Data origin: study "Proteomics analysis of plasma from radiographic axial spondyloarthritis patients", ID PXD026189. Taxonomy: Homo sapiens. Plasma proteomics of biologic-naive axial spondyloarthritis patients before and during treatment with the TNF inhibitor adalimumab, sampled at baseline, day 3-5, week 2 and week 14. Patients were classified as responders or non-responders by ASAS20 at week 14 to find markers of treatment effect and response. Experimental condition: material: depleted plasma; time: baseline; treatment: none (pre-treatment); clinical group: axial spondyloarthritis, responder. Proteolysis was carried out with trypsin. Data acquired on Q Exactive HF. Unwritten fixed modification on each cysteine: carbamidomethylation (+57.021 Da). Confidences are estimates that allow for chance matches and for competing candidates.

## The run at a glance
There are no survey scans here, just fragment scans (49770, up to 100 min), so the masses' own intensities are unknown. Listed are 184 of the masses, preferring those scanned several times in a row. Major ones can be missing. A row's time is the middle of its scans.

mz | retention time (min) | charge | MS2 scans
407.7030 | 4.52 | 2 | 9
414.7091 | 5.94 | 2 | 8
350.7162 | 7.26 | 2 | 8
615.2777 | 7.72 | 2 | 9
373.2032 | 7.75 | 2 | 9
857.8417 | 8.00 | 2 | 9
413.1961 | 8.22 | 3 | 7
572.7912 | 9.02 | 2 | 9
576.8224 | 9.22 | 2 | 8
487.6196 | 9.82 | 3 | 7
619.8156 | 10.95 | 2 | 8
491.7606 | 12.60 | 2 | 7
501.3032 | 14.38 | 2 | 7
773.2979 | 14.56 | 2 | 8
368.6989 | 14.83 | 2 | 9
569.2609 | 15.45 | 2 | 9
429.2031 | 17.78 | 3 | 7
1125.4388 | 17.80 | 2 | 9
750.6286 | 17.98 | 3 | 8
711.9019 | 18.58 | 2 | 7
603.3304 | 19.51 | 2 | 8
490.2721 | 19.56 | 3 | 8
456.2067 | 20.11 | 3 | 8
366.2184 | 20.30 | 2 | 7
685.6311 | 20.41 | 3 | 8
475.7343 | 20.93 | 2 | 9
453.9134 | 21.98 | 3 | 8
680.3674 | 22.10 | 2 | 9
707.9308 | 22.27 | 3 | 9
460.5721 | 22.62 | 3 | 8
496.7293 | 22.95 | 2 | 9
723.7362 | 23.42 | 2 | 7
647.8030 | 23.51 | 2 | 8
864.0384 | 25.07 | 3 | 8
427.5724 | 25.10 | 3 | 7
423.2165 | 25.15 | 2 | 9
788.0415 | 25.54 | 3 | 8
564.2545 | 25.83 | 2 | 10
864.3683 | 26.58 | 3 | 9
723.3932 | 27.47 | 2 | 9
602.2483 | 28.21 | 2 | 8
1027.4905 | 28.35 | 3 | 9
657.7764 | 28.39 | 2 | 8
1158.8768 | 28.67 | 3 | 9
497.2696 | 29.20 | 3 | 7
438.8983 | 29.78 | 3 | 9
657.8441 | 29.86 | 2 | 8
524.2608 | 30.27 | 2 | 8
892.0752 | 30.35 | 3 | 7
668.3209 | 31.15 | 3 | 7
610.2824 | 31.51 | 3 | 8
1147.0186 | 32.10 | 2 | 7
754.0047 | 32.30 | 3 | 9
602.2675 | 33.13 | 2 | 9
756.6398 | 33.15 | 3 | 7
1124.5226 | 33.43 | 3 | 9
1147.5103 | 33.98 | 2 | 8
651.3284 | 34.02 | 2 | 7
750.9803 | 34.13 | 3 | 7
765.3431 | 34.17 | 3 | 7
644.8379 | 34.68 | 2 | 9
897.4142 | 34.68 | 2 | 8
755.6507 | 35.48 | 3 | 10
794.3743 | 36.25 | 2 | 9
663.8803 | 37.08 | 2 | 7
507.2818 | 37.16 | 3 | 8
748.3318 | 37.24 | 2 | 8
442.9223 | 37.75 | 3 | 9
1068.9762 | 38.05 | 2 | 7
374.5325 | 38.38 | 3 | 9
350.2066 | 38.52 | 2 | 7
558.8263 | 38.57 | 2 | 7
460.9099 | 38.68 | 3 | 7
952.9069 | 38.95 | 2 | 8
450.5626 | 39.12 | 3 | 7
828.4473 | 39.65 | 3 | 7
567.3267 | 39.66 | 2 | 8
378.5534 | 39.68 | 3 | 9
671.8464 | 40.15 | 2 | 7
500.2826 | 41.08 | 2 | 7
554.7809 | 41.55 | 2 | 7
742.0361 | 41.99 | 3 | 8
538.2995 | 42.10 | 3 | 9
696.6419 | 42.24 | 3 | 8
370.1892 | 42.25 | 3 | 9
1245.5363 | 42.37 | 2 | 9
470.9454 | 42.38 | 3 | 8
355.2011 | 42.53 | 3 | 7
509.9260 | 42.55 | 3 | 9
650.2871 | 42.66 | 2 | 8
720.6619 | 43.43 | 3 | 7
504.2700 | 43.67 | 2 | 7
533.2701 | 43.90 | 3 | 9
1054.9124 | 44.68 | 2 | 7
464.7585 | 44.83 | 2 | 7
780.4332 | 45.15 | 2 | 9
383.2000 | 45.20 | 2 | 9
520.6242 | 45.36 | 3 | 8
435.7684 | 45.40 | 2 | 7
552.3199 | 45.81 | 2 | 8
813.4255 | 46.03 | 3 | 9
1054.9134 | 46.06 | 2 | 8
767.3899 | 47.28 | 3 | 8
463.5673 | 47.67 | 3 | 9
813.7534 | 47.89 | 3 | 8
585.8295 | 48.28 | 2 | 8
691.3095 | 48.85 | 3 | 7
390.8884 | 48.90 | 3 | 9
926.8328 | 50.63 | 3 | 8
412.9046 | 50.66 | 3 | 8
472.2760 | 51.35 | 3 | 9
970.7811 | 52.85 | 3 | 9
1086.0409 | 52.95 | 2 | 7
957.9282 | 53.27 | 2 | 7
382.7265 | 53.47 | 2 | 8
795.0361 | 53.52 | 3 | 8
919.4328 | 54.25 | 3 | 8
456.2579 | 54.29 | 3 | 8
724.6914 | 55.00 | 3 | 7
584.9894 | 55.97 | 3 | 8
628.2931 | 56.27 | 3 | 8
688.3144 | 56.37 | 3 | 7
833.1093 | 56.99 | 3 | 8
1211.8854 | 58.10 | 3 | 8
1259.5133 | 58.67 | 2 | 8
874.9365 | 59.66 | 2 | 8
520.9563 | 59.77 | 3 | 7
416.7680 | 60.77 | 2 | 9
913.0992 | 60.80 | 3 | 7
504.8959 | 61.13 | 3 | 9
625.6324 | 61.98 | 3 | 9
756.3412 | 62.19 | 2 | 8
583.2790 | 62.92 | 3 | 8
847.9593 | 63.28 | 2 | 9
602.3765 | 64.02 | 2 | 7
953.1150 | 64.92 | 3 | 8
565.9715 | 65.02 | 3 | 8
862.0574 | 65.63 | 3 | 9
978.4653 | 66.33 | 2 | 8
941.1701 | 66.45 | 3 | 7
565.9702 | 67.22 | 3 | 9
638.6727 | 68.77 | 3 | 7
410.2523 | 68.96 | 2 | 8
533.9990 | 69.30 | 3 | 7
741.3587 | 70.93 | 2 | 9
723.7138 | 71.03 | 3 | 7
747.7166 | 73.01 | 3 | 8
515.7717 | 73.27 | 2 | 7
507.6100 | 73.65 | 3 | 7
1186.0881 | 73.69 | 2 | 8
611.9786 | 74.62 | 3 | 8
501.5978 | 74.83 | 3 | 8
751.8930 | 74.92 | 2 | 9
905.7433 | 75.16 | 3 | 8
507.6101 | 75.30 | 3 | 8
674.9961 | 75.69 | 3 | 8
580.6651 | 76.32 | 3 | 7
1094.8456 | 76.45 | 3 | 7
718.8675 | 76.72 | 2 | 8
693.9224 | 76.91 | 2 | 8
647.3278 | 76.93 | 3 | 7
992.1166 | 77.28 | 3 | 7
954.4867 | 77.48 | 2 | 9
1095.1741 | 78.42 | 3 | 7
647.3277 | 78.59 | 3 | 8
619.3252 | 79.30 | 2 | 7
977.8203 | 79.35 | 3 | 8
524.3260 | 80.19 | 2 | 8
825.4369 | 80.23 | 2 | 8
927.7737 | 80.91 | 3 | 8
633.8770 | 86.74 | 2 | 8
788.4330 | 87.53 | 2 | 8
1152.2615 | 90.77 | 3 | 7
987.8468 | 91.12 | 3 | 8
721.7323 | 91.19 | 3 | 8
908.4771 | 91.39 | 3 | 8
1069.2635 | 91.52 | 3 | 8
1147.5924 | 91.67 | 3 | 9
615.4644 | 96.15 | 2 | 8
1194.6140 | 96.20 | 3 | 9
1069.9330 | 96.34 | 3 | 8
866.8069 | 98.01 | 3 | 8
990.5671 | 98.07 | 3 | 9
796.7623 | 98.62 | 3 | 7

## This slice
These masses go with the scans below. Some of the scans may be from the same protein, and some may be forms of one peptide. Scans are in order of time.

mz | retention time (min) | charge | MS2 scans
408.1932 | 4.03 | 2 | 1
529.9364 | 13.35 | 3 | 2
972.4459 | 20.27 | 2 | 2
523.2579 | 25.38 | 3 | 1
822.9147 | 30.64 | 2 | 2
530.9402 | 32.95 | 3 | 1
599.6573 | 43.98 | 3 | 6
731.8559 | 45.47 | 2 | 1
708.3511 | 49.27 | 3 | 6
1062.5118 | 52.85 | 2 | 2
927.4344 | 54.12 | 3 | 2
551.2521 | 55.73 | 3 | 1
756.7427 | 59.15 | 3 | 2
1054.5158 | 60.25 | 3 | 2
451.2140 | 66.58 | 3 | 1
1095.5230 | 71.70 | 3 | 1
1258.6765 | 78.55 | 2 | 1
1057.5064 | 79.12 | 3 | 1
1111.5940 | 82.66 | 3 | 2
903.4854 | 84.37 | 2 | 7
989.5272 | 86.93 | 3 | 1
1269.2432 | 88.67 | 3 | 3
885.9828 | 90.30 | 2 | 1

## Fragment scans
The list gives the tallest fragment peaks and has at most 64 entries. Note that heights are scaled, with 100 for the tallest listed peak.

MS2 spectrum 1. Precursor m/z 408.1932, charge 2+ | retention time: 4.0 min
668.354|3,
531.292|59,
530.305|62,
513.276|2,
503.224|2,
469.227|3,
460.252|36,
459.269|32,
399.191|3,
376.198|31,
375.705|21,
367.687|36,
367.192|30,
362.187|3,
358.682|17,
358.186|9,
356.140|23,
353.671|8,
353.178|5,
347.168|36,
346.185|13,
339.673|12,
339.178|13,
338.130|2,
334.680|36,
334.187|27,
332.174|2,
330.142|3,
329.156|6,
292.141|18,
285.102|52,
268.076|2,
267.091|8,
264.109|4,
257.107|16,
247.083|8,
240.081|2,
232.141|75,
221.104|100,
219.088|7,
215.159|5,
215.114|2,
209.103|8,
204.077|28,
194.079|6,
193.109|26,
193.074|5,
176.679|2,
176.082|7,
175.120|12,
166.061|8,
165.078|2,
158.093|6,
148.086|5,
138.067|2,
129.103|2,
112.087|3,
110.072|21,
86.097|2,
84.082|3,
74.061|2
Best match: HAYPDGR - 90%
From: E3 ubiquitin-protein ligase makorin-1 (MKRN1, Q9UHC7) (or a close relative)
Fragment assignments: imm H (110.072), imm R-NH3 (112.087), y1-NH3 (158.093), y1 (175.120), b2 (209.103), y2-NH3 (215.114), y2 (232.141), y3-H2O (329.156), y3-NH3 (330.142), y3 (347.168), parent-H2O++ (399.191), b4 (469.227)
Further peaks fit a co-eluting peptide: M[+15.9949]HAINGR (2+, m/z 407.70): b2 (285.102), y3 (346.185), b3 (356.140), y4 (459.269), y5 (530.305)

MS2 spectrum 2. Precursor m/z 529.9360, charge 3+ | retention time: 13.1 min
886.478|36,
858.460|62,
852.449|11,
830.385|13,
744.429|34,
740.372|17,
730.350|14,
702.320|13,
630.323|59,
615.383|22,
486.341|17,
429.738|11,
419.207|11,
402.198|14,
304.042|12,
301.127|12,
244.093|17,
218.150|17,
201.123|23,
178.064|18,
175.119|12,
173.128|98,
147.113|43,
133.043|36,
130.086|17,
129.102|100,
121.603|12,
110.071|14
Best match: KGTDYHKQPWQ[+0.9840]AK - 95%
From: Complement factor B (CFB, P00751)
Fragment assignments: imm H (110.071), y1-H2O (129.102), y1-NH3 (130.086), y1 (147.113), y2-NH3 (201.123), y2 (218.150), b4 (402.198), y5 (630.323), b6 (702.320), y12++ (730.350), y7 (886.478)

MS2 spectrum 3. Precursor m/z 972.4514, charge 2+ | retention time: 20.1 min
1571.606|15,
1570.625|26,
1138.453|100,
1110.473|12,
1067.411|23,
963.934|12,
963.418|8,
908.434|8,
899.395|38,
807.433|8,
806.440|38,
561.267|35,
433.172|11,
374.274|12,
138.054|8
Best match: GSCERDAQYAPGYDKVK - 90%
From: Complement factor B (CFB, P00751)
Fragment assignments: y3 (374.274), int PGYD (433.172), int PGYDK (561.267), y7 (806.440), b16++ (899.395), parent-NH3++ (963.934), b9 (1067.411), b10 (1138.453), b14 (1570.625)

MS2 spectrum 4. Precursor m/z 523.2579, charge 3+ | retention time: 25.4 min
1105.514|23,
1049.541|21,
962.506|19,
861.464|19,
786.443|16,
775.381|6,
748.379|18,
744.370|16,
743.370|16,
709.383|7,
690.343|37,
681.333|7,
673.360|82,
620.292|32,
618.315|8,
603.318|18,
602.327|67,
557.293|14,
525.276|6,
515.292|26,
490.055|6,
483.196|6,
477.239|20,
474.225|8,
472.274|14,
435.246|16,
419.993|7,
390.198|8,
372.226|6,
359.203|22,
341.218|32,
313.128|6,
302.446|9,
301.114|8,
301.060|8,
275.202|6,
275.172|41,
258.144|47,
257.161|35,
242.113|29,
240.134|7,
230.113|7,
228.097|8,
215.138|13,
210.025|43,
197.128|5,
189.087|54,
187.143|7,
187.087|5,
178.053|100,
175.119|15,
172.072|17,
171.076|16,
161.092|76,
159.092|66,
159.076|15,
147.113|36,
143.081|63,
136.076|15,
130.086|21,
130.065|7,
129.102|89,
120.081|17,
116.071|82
Best match: STGSWSTLKTQ[+0.9840]DQK - 98%
From: Complement factor B (CFB, P00751)
Fragment assignments: y1-H2O (129.102), y1-NH3 (130.086), y1 (147.113), imm W (159.092), a2 (161.092), b2-H2O (171.076), y3-NH3++ (187.087), b2 (189.087), b3-H2O (228.097), y2-H2O (257.161), y2-NH3 (258.144), y2 (275.172), y3 (390.198), int LKTQ[+0.9840] (472.274), b10++ (525.276), y10++ (618.315), y5 (620.292), y12-H2O++ (681.333), y12++ (690.343), y6 (748.379), y7 (861.464), y8 (962.506), b10 (1049.541)

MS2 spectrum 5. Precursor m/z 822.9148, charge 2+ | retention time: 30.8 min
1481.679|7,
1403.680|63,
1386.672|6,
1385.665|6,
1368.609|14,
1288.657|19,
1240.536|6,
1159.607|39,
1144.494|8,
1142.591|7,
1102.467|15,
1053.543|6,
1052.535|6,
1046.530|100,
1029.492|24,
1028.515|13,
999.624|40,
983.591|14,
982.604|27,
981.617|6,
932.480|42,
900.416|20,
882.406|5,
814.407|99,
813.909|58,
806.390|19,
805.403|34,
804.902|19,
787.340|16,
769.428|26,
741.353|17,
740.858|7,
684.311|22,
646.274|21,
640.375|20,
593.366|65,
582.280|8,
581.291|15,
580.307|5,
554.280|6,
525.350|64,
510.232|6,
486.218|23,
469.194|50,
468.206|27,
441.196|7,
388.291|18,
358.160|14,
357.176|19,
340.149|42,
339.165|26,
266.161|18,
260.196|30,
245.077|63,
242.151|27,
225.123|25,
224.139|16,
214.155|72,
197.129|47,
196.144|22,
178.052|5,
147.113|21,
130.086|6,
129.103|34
Best match: QLN[+0.9840]EINYEDHKLK - 99%
From: Complement factor B (CFB, P00751)
Fragment assignments: y1-H2O (129.103), y1-NH3 (130.086), y1 (147.113), a2 (214.155), b2-H2O (224.139), b2-NH3 (225.123), b2 (242.151), int N[+0.9840]E (245.077), y2 (260.196), int HK (266.161), b3-H2O (339.165), b3-NH3 (340.149), b3 (357.176), int LN[+0.9840]E (358.160), y3 (388.291), b4-H2O (468.206), b4-NH3 (469.194), b4 (486.218), int EDHK (510.232), y4 (525.350), y9++ (580.307), b5-H2O (581.291), b5-NH3 (582.280), y5 (640.375), b11-H2O++ (684.311), b12-H2O++ (740.858), b12-NH3++ (741.353), y6 (769.428), parent-H2O++ (813.909), parent-NH3++ (814.407), y7 (932.480), y8-H2O (1028.515), y8-NH3 (1029.492), y8 (1046.530), b9-H2O (1102.467), y9-NH3 (1142.591), y9 (1159.607), y10 (1288.657), b11-NH3 (1368.609), y11-H2O (1385.665), y11-H2O M+1 (1386.672), y11 (1403.680), b12-NH3 (1481.679)

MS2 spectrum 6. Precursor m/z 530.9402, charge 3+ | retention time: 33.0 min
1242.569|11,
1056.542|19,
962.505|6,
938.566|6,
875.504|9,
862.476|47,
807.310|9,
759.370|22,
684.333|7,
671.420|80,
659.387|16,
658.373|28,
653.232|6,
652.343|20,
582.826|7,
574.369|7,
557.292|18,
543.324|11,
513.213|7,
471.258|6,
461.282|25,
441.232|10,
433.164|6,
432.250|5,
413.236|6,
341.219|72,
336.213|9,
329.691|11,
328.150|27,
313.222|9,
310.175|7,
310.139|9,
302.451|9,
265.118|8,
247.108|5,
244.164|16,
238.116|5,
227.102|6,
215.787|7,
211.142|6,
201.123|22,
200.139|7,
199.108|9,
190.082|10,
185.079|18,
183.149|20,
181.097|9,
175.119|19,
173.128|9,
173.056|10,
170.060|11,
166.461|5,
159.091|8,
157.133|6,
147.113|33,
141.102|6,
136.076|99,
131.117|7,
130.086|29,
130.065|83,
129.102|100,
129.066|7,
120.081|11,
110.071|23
Best match: AGYCSNPGIPIGTRK - 99%
From: Complement factor B (CFB, P00751)
Fragment assignments: b2 (129.066), y1-H2O (129.102), y1-NH3 (130.086), imm Y (136.076), y1 (147.113), y6++ (336.213), y4 (461.282), y5 (574.369), b6 (653.232), y6 (671.420), b8 (807.310), y9 (938.566)

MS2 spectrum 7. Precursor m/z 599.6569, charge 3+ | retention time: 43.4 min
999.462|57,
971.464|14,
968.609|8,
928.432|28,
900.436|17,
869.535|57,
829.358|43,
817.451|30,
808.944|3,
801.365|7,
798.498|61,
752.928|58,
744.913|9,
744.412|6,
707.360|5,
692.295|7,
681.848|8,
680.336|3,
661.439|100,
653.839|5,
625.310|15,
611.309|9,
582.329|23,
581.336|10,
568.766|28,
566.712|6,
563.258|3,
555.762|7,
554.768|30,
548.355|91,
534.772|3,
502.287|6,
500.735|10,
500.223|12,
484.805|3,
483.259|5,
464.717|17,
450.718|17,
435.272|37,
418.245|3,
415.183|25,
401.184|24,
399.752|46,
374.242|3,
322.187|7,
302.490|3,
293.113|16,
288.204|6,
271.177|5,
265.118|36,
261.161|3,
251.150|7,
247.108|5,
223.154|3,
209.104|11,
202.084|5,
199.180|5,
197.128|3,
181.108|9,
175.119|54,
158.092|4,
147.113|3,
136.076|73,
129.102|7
Best match: YEGGREHVAHLLFLR - 99%
From: Alpha-1-acid glycoprotein 2 (ORM2, P19652)
Fragment assignments: imm Y (136.076), y1-NH3 (158.092), y1 (175.119), int AH-CO (181.108), int AH (209.104), int HL-CO (223.154), int HL (251.150), int LF (261.161), a2 (265.118), y2-NH3 (271.177), y2 (288.204), b2 (293.113), int AHL (322.187), int LLF (374.242), y6++ (399.752), b7++ (415.183), y3-NH3 (418.245), y3 (435.272), b8++ (464.717), y8++ (484.805), y13+++ (502.287), y4 (548.355), b5 (563.258), b10++ (568.766), b11++ (625.310), y5 (661.439), b12++ (681.848), b6 (692.295), y13-NH3++ (744.412), y13-NH3++ M+1 (744.913), y13++ (752.928), y6 (798.498), a7 (801.365), y14-NH3++ (808.944), y14++ (817.451), b7 (829.358), y7 (869.535), a8 (900.436), b8 (928.432), y8 (968.609), a9 (971.464), b9 (999.462)

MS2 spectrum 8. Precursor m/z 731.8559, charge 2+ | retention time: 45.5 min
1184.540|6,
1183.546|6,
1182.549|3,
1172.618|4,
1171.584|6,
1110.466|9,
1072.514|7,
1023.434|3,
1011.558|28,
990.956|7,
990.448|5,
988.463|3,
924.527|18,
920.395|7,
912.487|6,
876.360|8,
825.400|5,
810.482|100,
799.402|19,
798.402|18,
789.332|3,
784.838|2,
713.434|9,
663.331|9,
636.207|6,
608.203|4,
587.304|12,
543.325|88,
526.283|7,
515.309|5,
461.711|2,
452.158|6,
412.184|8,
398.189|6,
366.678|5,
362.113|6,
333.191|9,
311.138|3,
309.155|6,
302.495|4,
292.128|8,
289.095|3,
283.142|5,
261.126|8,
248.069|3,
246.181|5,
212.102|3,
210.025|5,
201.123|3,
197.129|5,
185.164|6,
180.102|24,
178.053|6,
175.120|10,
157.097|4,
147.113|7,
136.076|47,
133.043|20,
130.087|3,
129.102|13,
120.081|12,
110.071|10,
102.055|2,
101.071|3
Best match: AGYCSNPGIPIGTR - 99%
From: Complement factor B (CFB, P00751)
Fragment assignments: a2 (101.071), imm C(cam) (133.043), imm Y (136.076), y1 (175.120), int NP (212.102), int CS (248.069), b3 (292.128), y3 (333.191), int CSN (362.113), b4 (452.158), y5 (543.325), b6-NH3 (636.207), y7 (713.434), y8 (810.482), b9 (920.395), y9 (924.527), y10 (1011.558), y11 (1171.584)

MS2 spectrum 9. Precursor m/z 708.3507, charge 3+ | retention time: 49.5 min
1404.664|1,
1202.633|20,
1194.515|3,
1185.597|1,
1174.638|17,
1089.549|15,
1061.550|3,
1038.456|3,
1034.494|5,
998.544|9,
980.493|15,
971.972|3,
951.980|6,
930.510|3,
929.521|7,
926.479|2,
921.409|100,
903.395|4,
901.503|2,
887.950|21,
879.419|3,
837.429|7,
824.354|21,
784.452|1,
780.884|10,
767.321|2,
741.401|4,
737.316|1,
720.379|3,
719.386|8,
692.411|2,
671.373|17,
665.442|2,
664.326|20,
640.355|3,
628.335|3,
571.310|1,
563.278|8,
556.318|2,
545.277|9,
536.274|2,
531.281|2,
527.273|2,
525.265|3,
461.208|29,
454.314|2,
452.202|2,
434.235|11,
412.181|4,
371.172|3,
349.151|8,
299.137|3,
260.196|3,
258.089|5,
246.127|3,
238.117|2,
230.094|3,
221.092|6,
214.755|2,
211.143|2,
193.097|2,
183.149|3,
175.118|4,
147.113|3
Best match: YGQTIRPICLPCTEGTTR - 99%
From: Complement factor B (CFB, P00751)
Fragment assignments: y1 (175.118), int PI-CO (183.149), a2 (193.097), int PI (211.143), b2 (221.092), int PC-CO (230.094), int PC (258.089), b3 (349.151), int PIC (371.172), y4 (434.235), y8-H2O++ (452.202), y8++ (461.208), int RPIC (527.273), b9-H2O++ (536.274), b9++ (545.277), b5 (563.278), y6 (664.326), b6 (719.386), b13++ (780.884), y7 (824.354), y14++ (837.429), y15++ (887.950), y8-H2O (903.395), y8 (921.409), b8 (929.521), y16++ (951.980), y17-NH3++ (971.972), y17++ (980.493), y9 (1034.494), a9 (1061.550), b9 (1089.549), a10 (1174.638), b10-NH3 (1185.597), y10 (1194.515), b10 (1202.633), y12 (1404.664)

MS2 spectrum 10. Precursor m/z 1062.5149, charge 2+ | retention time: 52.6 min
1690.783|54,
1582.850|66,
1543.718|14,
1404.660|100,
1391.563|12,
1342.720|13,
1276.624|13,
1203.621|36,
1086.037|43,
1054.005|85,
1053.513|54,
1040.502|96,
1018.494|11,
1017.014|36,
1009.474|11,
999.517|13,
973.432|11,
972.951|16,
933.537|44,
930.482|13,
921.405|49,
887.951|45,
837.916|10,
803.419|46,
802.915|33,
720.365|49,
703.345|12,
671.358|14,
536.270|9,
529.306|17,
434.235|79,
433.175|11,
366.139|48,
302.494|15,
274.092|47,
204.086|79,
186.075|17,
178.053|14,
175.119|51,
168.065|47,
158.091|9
Compared with scan 9, the neutral mass is about 0.98 Da heavier. Recurring here: scan 9's y1, y4, y8, y12 and y15++. Moved by the same mass: scan 9's b6 to 720.365, b10 to 1203.621.
Best match: YGQ[+0.9840]TIRPICLPCTEGTTR - 85%; else anything else - 15%
From: Complement factor B (CFB, P00751)
Fragment assignments: y1-NH3 (158.091), y1 (175.119), b4-H2O (433.175), y4 (434.235), b6-NH3 (703.345), b6 (720.365), y15++ (887.951), y8 (921.405), parent-H2O++ (1053.513), parent-NH3++ (1054.005), b10 (1203.621), y12 (1404.660), b13-H2O (1543.718), b14 (1690.783)

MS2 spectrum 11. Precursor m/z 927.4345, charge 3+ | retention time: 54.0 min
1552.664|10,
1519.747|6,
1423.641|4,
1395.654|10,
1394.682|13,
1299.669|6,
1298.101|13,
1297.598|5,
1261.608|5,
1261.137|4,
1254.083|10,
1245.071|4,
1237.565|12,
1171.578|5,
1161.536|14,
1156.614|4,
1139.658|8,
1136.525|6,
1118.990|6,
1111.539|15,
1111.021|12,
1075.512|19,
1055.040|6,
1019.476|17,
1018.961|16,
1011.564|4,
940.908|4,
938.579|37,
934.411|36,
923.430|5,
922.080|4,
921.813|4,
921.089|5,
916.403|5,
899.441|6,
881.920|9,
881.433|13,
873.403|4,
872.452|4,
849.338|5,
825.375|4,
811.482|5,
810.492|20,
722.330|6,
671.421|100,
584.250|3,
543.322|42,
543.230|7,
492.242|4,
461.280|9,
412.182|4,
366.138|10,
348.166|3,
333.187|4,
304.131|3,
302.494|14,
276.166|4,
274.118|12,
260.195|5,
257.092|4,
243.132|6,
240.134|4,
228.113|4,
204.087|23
Against scan 6, this peptide measures about 1189.48 Da heavier. Recurring here: scan 6's y4, y6 and y9.
Best match: WSGQTAICDNGAGYCSNPGIPIGTRK - 99%
From: Complement factor B (CFB, P00751)
Fragment assignments: b2 (274.118), y4 (461.280), b5-NH3 (543.230), y6 (671.421), y17++ (881.433), y9 (938.579), y19++ (1018.961), y20++ (1075.512), y21++ (1111.021), y11 (1139.658), y22++ (1161.536), y24-H2O++ (1245.071), y24++ (1254.083), y25++ (1297.598), y25++ M+1 (1298.101), y12 (1299.669), y14 (1519.747)

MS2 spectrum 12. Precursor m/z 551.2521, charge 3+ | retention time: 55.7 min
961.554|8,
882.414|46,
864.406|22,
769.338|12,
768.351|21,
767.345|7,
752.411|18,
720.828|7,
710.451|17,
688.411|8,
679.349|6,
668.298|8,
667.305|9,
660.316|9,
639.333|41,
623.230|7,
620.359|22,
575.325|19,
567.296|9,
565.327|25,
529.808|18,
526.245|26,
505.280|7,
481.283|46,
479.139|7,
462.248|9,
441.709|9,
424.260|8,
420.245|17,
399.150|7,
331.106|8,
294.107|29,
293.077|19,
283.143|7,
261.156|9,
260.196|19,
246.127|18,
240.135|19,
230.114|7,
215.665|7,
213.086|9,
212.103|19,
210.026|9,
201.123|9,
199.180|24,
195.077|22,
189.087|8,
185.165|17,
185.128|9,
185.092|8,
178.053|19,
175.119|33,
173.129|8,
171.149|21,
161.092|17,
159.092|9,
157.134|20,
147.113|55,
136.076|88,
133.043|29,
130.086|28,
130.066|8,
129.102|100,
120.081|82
Best match: NPDADEKPW[+31.9898]CFIK - 90%
From: Factor VII-activating protease (HABP2, Q14520)
Fragment assignments: imm F (120.081), y1-H2O (129.102), y1-NH3 (130.086), imm C(cam) (133.043), y1 (147.113), imm W (159.092), b2-NH3 (195.077), b2 (212.103), y2 (260.196), int PDAD (399.150), y6++ (441.709), y4 (567.296), int PW[+31.9898]CF (623.230), y11++ (720.828), y6 (882.414)

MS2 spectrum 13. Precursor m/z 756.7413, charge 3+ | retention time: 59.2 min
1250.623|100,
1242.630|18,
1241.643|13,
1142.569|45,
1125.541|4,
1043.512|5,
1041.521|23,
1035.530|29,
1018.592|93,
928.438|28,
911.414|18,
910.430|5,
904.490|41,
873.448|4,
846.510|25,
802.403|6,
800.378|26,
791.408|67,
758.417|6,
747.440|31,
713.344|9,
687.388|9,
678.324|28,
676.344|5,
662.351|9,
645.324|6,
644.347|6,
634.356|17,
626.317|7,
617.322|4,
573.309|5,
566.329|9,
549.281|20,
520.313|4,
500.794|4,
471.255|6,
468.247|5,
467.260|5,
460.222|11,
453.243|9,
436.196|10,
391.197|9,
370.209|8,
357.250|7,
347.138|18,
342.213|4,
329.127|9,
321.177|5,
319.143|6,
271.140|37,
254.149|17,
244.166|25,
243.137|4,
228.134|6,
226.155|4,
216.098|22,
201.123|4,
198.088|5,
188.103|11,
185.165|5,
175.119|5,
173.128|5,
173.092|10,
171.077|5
Best match: SLARRVYATILNAGTNTDGFK - 45%; else anything else - 55%
From: Fatty acid synthase (FASN, P49327), if the peptide is right
Fragment assignments: a2 (173.128), b2 (201.123), a3 (244.166), b3-H2O (254.149), b6++ (342.213), b9-H2O++ (500.794), b10++ (566.329), y13++ (676.344), b7 (846.510), y9 (910.430), b9 (1018.592), y12 (1250.623)

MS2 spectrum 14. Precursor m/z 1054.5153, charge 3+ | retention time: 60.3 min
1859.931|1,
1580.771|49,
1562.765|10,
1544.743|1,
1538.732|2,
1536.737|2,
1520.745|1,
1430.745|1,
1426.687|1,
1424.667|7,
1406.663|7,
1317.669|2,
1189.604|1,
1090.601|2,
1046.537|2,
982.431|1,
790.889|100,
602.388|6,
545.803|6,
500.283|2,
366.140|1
Best match: no confident match

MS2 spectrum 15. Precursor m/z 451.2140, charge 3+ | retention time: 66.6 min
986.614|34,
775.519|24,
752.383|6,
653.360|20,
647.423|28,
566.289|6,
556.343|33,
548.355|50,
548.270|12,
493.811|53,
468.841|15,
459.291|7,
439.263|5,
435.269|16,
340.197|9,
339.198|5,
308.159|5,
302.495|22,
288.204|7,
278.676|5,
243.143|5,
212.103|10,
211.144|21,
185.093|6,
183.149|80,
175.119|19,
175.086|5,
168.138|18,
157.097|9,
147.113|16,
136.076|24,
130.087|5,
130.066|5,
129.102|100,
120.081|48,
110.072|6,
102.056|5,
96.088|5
Best match: unknown

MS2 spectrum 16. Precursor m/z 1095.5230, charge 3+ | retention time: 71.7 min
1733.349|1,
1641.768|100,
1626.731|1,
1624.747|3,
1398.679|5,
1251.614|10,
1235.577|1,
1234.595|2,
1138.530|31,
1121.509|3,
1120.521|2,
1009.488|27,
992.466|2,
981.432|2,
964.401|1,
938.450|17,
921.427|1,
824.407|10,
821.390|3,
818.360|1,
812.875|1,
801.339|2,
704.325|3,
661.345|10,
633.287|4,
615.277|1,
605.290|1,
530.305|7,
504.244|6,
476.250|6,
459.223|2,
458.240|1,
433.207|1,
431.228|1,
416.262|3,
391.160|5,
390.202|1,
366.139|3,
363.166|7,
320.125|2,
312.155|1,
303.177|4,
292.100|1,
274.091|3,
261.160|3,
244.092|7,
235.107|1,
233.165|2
Best match: not identified

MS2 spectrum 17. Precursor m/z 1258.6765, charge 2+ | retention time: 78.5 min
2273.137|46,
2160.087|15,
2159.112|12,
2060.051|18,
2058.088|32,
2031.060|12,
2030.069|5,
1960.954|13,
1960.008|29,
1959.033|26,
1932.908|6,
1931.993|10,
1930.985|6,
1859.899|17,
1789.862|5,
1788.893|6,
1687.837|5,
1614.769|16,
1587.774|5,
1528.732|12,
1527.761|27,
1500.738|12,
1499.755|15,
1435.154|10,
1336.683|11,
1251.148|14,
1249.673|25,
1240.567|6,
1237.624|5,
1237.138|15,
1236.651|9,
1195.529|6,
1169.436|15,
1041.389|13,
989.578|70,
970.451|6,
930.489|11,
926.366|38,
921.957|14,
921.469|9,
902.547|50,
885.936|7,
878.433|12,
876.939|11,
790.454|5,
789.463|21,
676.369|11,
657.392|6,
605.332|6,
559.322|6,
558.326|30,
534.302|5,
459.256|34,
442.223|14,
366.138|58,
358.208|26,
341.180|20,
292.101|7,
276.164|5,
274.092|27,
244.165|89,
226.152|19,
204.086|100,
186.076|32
Best match: RYTIAALLSPYSYSTTAVVTNPK - 99%
From: Transthyretin (TTR, P02766)
Fragment assignments: y2-H2O (226.152), y2 (244.165), y3-NH3 (341.180), y3 (358.208), y4-NH3 (442.223), y4 (459.256), b4 (534.302), y5 (558.326), b5 (605.332), y6 (657.392), b6 (676.369), b7 (789.463), b8 (902.547), b17-H2O++ (921.469), b17-NH3++ (921.957), b17++ (930.489), b9 (989.578), b11 (1249.673), y14 (1527.761), y15 (1614.769), b15 (1687.837), b16 (1788.893), b18 (1959.033), b19 (2058.088), b20 (2159.112), b21 (2273.137)

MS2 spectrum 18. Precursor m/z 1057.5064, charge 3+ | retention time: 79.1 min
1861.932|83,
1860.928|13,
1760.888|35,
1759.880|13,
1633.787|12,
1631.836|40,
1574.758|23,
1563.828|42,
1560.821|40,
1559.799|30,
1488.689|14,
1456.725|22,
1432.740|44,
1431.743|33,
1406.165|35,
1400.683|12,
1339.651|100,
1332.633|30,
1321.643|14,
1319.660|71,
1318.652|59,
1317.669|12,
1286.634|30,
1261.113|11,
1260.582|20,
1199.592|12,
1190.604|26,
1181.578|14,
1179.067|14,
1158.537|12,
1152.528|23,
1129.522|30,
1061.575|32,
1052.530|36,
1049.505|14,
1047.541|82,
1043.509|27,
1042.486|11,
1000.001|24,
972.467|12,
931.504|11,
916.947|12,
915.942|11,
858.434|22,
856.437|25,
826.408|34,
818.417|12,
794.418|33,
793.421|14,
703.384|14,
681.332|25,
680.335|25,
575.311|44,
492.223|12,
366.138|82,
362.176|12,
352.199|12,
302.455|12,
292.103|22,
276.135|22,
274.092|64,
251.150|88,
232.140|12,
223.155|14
Best match: none found

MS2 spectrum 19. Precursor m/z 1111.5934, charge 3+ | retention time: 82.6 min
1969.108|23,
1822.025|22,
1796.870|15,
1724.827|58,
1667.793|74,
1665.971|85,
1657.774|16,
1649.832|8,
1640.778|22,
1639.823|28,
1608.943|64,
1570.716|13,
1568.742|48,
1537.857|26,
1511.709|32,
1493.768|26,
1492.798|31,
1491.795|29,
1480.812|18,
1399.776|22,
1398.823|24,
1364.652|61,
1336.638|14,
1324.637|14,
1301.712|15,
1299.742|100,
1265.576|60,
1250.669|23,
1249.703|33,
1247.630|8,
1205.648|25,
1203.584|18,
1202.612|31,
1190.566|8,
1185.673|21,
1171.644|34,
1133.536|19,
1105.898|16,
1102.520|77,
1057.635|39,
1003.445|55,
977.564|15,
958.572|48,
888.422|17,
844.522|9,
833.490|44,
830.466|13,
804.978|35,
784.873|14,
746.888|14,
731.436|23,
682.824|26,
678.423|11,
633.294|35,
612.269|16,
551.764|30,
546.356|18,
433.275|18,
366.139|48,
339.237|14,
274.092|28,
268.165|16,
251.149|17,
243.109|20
Best match: NPREDYLDVYVFGVGPLVNQVNINALASKK - 99%
From: Complement factor B (CFB, P00751)
Fragment assignments: int NQ (243.109), int GPL (268.165), y4 (433.275), y5 (546.356), b9++ (551.764), b5 (612.269), b10++ (633.294), b11++ (682.824), y7 (731.436), b13++ (784.873), y15++ (804.978), y16++ (833.490), y8 (844.522), b7 (888.422), y9 (958.572), b8 (1003.445), y10 (1057.635), b9 (1102.520), parent-NH3+++ (1105.898), y11 (1185.673), b10 (1265.576), y12 (1299.742), b11 (1364.652), y13 (1398.823), b12 (1511.709), b13 (1568.742), y15 (1608.943), y16 (1665.971), b14 (1667.793), b15 (1724.827), y18 (1822.025), y19 (1969.108)

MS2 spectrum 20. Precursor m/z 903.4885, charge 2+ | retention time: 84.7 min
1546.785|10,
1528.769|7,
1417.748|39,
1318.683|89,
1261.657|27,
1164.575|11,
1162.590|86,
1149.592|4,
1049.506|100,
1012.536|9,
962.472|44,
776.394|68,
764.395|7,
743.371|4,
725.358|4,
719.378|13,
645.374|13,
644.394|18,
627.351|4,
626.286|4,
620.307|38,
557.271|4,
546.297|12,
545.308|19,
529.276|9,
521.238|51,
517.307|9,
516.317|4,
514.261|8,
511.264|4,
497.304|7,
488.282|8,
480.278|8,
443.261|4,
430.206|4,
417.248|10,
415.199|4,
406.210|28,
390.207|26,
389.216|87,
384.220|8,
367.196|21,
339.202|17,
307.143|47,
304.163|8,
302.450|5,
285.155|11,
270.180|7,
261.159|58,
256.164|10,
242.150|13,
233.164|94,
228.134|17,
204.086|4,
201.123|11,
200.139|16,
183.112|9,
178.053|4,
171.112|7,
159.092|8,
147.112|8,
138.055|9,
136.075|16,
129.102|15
Best match: FIQVGVISWGVVDVCK - 99%
From: Complement factor B (CFB, P00751)
Fragment assignments: y1-H2O (129.102), y1 (147.112), imm W (159.092), int IS-H2O (183.112), int QV-CO (200.139), int IS (201.123), int QV (228.134), a2 (233.164), int IQ (242.150), int VGV (256.164), b2 (261.159), int GVI (270.180), int QVG (285.155), y2 (307.143), b3 (389.216), y3 (406.210), int SWGV (430.206), b4 (488.282), y4 (521.238), b5 (545.308), y5 (620.307), b6-NH3 (627.351), y6 (719.378), y14-H2O++ (764.395), y7 (776.394), y8 (962.472), y9 (1049.506), y10 (1162.590), y11 (1261.657), y12 (1318.683), y13 (1417.748), y14-NH3 (1528.769)

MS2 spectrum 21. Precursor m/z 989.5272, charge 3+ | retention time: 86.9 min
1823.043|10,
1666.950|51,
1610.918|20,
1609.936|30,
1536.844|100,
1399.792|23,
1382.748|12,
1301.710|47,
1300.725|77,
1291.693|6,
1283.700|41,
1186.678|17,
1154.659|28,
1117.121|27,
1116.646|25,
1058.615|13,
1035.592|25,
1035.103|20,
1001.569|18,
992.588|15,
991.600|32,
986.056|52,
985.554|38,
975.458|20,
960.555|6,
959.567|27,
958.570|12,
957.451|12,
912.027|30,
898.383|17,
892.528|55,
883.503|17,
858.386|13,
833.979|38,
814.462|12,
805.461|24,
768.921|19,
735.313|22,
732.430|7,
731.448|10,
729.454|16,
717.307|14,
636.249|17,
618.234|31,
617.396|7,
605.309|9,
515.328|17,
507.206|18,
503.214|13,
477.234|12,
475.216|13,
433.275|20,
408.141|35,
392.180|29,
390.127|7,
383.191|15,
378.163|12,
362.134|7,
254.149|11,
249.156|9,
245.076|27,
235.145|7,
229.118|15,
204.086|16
Best match: EDYLDVYVFGVGPLVNQVNIN[+0.9840]ALASKK - 50%; else EDYLDVYVFGVGPLVNQVN[+0.9840]INALASKK - 35%; else EDYLDVYVFGVGPLVNQ[+0.9840]VNINALASKK - 10%
From: Complement factor B (CFB, P00751)
Fragment assignments (top candidate): int LD (229.118), b2 (245.076), int VGP (254.149), int DVY (378.163), b3-H2O (390.127), int DYL (392.180), b3 (408.141), y4 (433.275), int DVYV (477.234), b4-H2O (503.214), int DYLD (507.206), y6 (617.396), b5-H2O (618.234), b5 (636.249), b6-H2O (717.307), y7 (732.430), b6 (735.313), y15++ (805.461), y16++ (833.979), y17++ (883.503), b7 (898.383), y18++ (912.027), y9 (959.567), y19++ (985.554), y19++ M+1 (986.056), y20++ (1035.103), y10 (1058.615), y11 (1186.678), y12-NH3 (1283.700), y12 (1300.725), y13-NH3 (1382.748), y13 (1399.792), y15 (1609.936), y16 (1666.950), y18 (1823.043)

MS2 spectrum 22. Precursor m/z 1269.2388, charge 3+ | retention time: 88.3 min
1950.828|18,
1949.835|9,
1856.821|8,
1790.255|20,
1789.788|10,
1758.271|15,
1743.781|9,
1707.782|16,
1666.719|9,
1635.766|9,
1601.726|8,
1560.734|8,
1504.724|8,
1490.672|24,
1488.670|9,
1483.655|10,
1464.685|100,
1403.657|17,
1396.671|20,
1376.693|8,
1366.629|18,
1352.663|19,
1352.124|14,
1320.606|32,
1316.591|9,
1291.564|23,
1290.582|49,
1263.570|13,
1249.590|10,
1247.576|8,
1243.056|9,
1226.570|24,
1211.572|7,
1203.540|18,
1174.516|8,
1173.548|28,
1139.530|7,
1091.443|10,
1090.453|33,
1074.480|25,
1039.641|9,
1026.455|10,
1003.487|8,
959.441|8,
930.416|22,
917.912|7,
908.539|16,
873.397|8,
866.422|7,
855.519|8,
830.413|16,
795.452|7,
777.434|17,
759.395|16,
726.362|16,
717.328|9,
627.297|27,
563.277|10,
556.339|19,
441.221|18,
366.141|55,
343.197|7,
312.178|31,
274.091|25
Best match: VKDMENLEDVFYQMIDESQSLSLCGM[+15.9949]VWEHR selected as M+1 - 90%
From: Complement factor B (CFB, P00751)
Fragment assignments: y2 (312.178), b3 (343.197), y3 (441.221), y4 (627.297), b6 (717.328), y5 (726.362), b7 (830.413), y7-CH4SO (866.422), y6 (873.397), y15++ (917.912), y7 (930.416), b8 (959.441), y8-CH4SO (1026.455), b9 (1074.480), y8 (1090.453), b10 (1173.548), y9 (1203.540), y10-CH4SO (1226.570), y20++ (1243.056), parent-CH4SO+++ (1247.576), y10 (1290.582), y21++ (1316.591), b11 (1320.606), y11 (1403.657), b12 (1483.655), y12 (1490.672), y26++ (1601.726), y16 (1949.835), y16 M+1 (1950.828)

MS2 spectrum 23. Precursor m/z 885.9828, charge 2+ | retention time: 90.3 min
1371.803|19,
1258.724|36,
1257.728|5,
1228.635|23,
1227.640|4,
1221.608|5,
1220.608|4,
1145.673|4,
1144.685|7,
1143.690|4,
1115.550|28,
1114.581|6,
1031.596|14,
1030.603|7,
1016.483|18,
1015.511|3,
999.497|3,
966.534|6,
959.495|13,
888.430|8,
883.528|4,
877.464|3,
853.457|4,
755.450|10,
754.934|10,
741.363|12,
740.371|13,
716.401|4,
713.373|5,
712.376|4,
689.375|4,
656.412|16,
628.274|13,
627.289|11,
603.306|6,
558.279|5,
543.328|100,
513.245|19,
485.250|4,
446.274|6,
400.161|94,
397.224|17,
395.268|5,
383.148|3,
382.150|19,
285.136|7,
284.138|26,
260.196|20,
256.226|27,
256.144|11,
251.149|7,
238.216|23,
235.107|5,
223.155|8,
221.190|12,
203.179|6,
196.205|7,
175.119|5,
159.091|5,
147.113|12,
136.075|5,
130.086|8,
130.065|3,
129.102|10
Best match: DFHIN[+0.9840]LFQVLPWLK - 85%; else DFHINLFQ[+0.9840]VLPWLK - 5%
From: Complement factor B (CFB, P00751)
Fragment assignments (top candidate): y1-H2O (129.102), y1-NH3 (130.086), y1 (147.113), imm W (159.091), int HI-CO (223.155), a2 (235.107), int HI (251.149), int PW-CO (256.144), y2 (260.196), int PW (284.138), int FH (285.136), b3-H2O (382.150), int LPW (397.224), b3 (400.161), y3 (446.274), a4 (485.250), b4 (513.245), y4 (543.328), b9++ (558.279), b5 (628.274), y5 (656.412), y12++ (754.934), parent-NH3++ (877.464), b7 (888.430), b8 (1016.483), y8 (1030.603), b9 (1115.550), y9 (1143.690), b10 (1228.635), y10 (1258.724), y11 (1371.803)

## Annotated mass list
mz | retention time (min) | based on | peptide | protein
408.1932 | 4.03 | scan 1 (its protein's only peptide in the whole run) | HAYPDGR | MKRN1 (or a close relative) (rests on one peptide)
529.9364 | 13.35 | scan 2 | KGTDYHKQPWQ[+0.9840]AK | CFB
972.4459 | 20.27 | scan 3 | GSCERDAQYAPGYDKVK | CFB
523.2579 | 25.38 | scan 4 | STGSWSTLKTQ[+0.9840]DQK | CFB
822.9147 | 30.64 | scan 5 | QLN[+0.9840]EINYEDHKLK | CFB
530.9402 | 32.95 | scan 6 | AGYCSNPGIPIGTRK | CFB
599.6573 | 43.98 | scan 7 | YEGGREHVAHLLFLR | ORM2
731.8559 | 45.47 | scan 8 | AGYCSNPGIPIGTR | CFB
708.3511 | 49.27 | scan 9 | YGQTIRPICLPCTEGTTR | CFB
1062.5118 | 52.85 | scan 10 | YGQ[+0.9840]TIRPICLPCTEGTTR | CFB
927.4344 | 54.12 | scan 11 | WSGQTAICDNGAGYCSNPGIPIGTRK | CFB
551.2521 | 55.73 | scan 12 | NPDADEKPW[+31.9898]CFIK | HABP2
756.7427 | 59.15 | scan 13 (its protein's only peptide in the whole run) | SLARRVYATILNAGTNTDGFK (only a guess) | FASN, if the peptide is right (rests on one peptide)
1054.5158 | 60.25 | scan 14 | no label | -
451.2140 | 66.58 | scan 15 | no label | -
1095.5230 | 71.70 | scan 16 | no label | -
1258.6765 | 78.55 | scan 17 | RYTIAALLSPYSYSTTAVVTNPK | TTR
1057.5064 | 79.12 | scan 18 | no label | -
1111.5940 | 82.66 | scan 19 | NPREDYLDVYVFGVGPLVNQVNINALASKK | CFB
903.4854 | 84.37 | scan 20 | FIQVGVISWGVVDVCK | CFB
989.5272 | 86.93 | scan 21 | EDYLDVYVFGVGPLVNQVNIN[+0.9840]ALASKK (site uncertain) | CFB
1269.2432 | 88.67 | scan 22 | VKDMENLEDVFYQMIDESQSLSLCGM[+15.9949]VWEHR selected as M+1 | CFB
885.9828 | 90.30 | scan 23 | DFHIN[+0.9840]LFQVLPWLK (site uncertain) | CFB

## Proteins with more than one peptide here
- Scans 2, 3, 4, 5, 6, 8, 9, 10, 11, 19, 20, 21, 22 and 23: 13 peptides of Complement factor B (CFB, P00751). These scans cover residues 78-91, 151-176, 338-350, 417-446, 455-498, 588-605, 654-670, 711-726 and 740-753 of its 764 residues.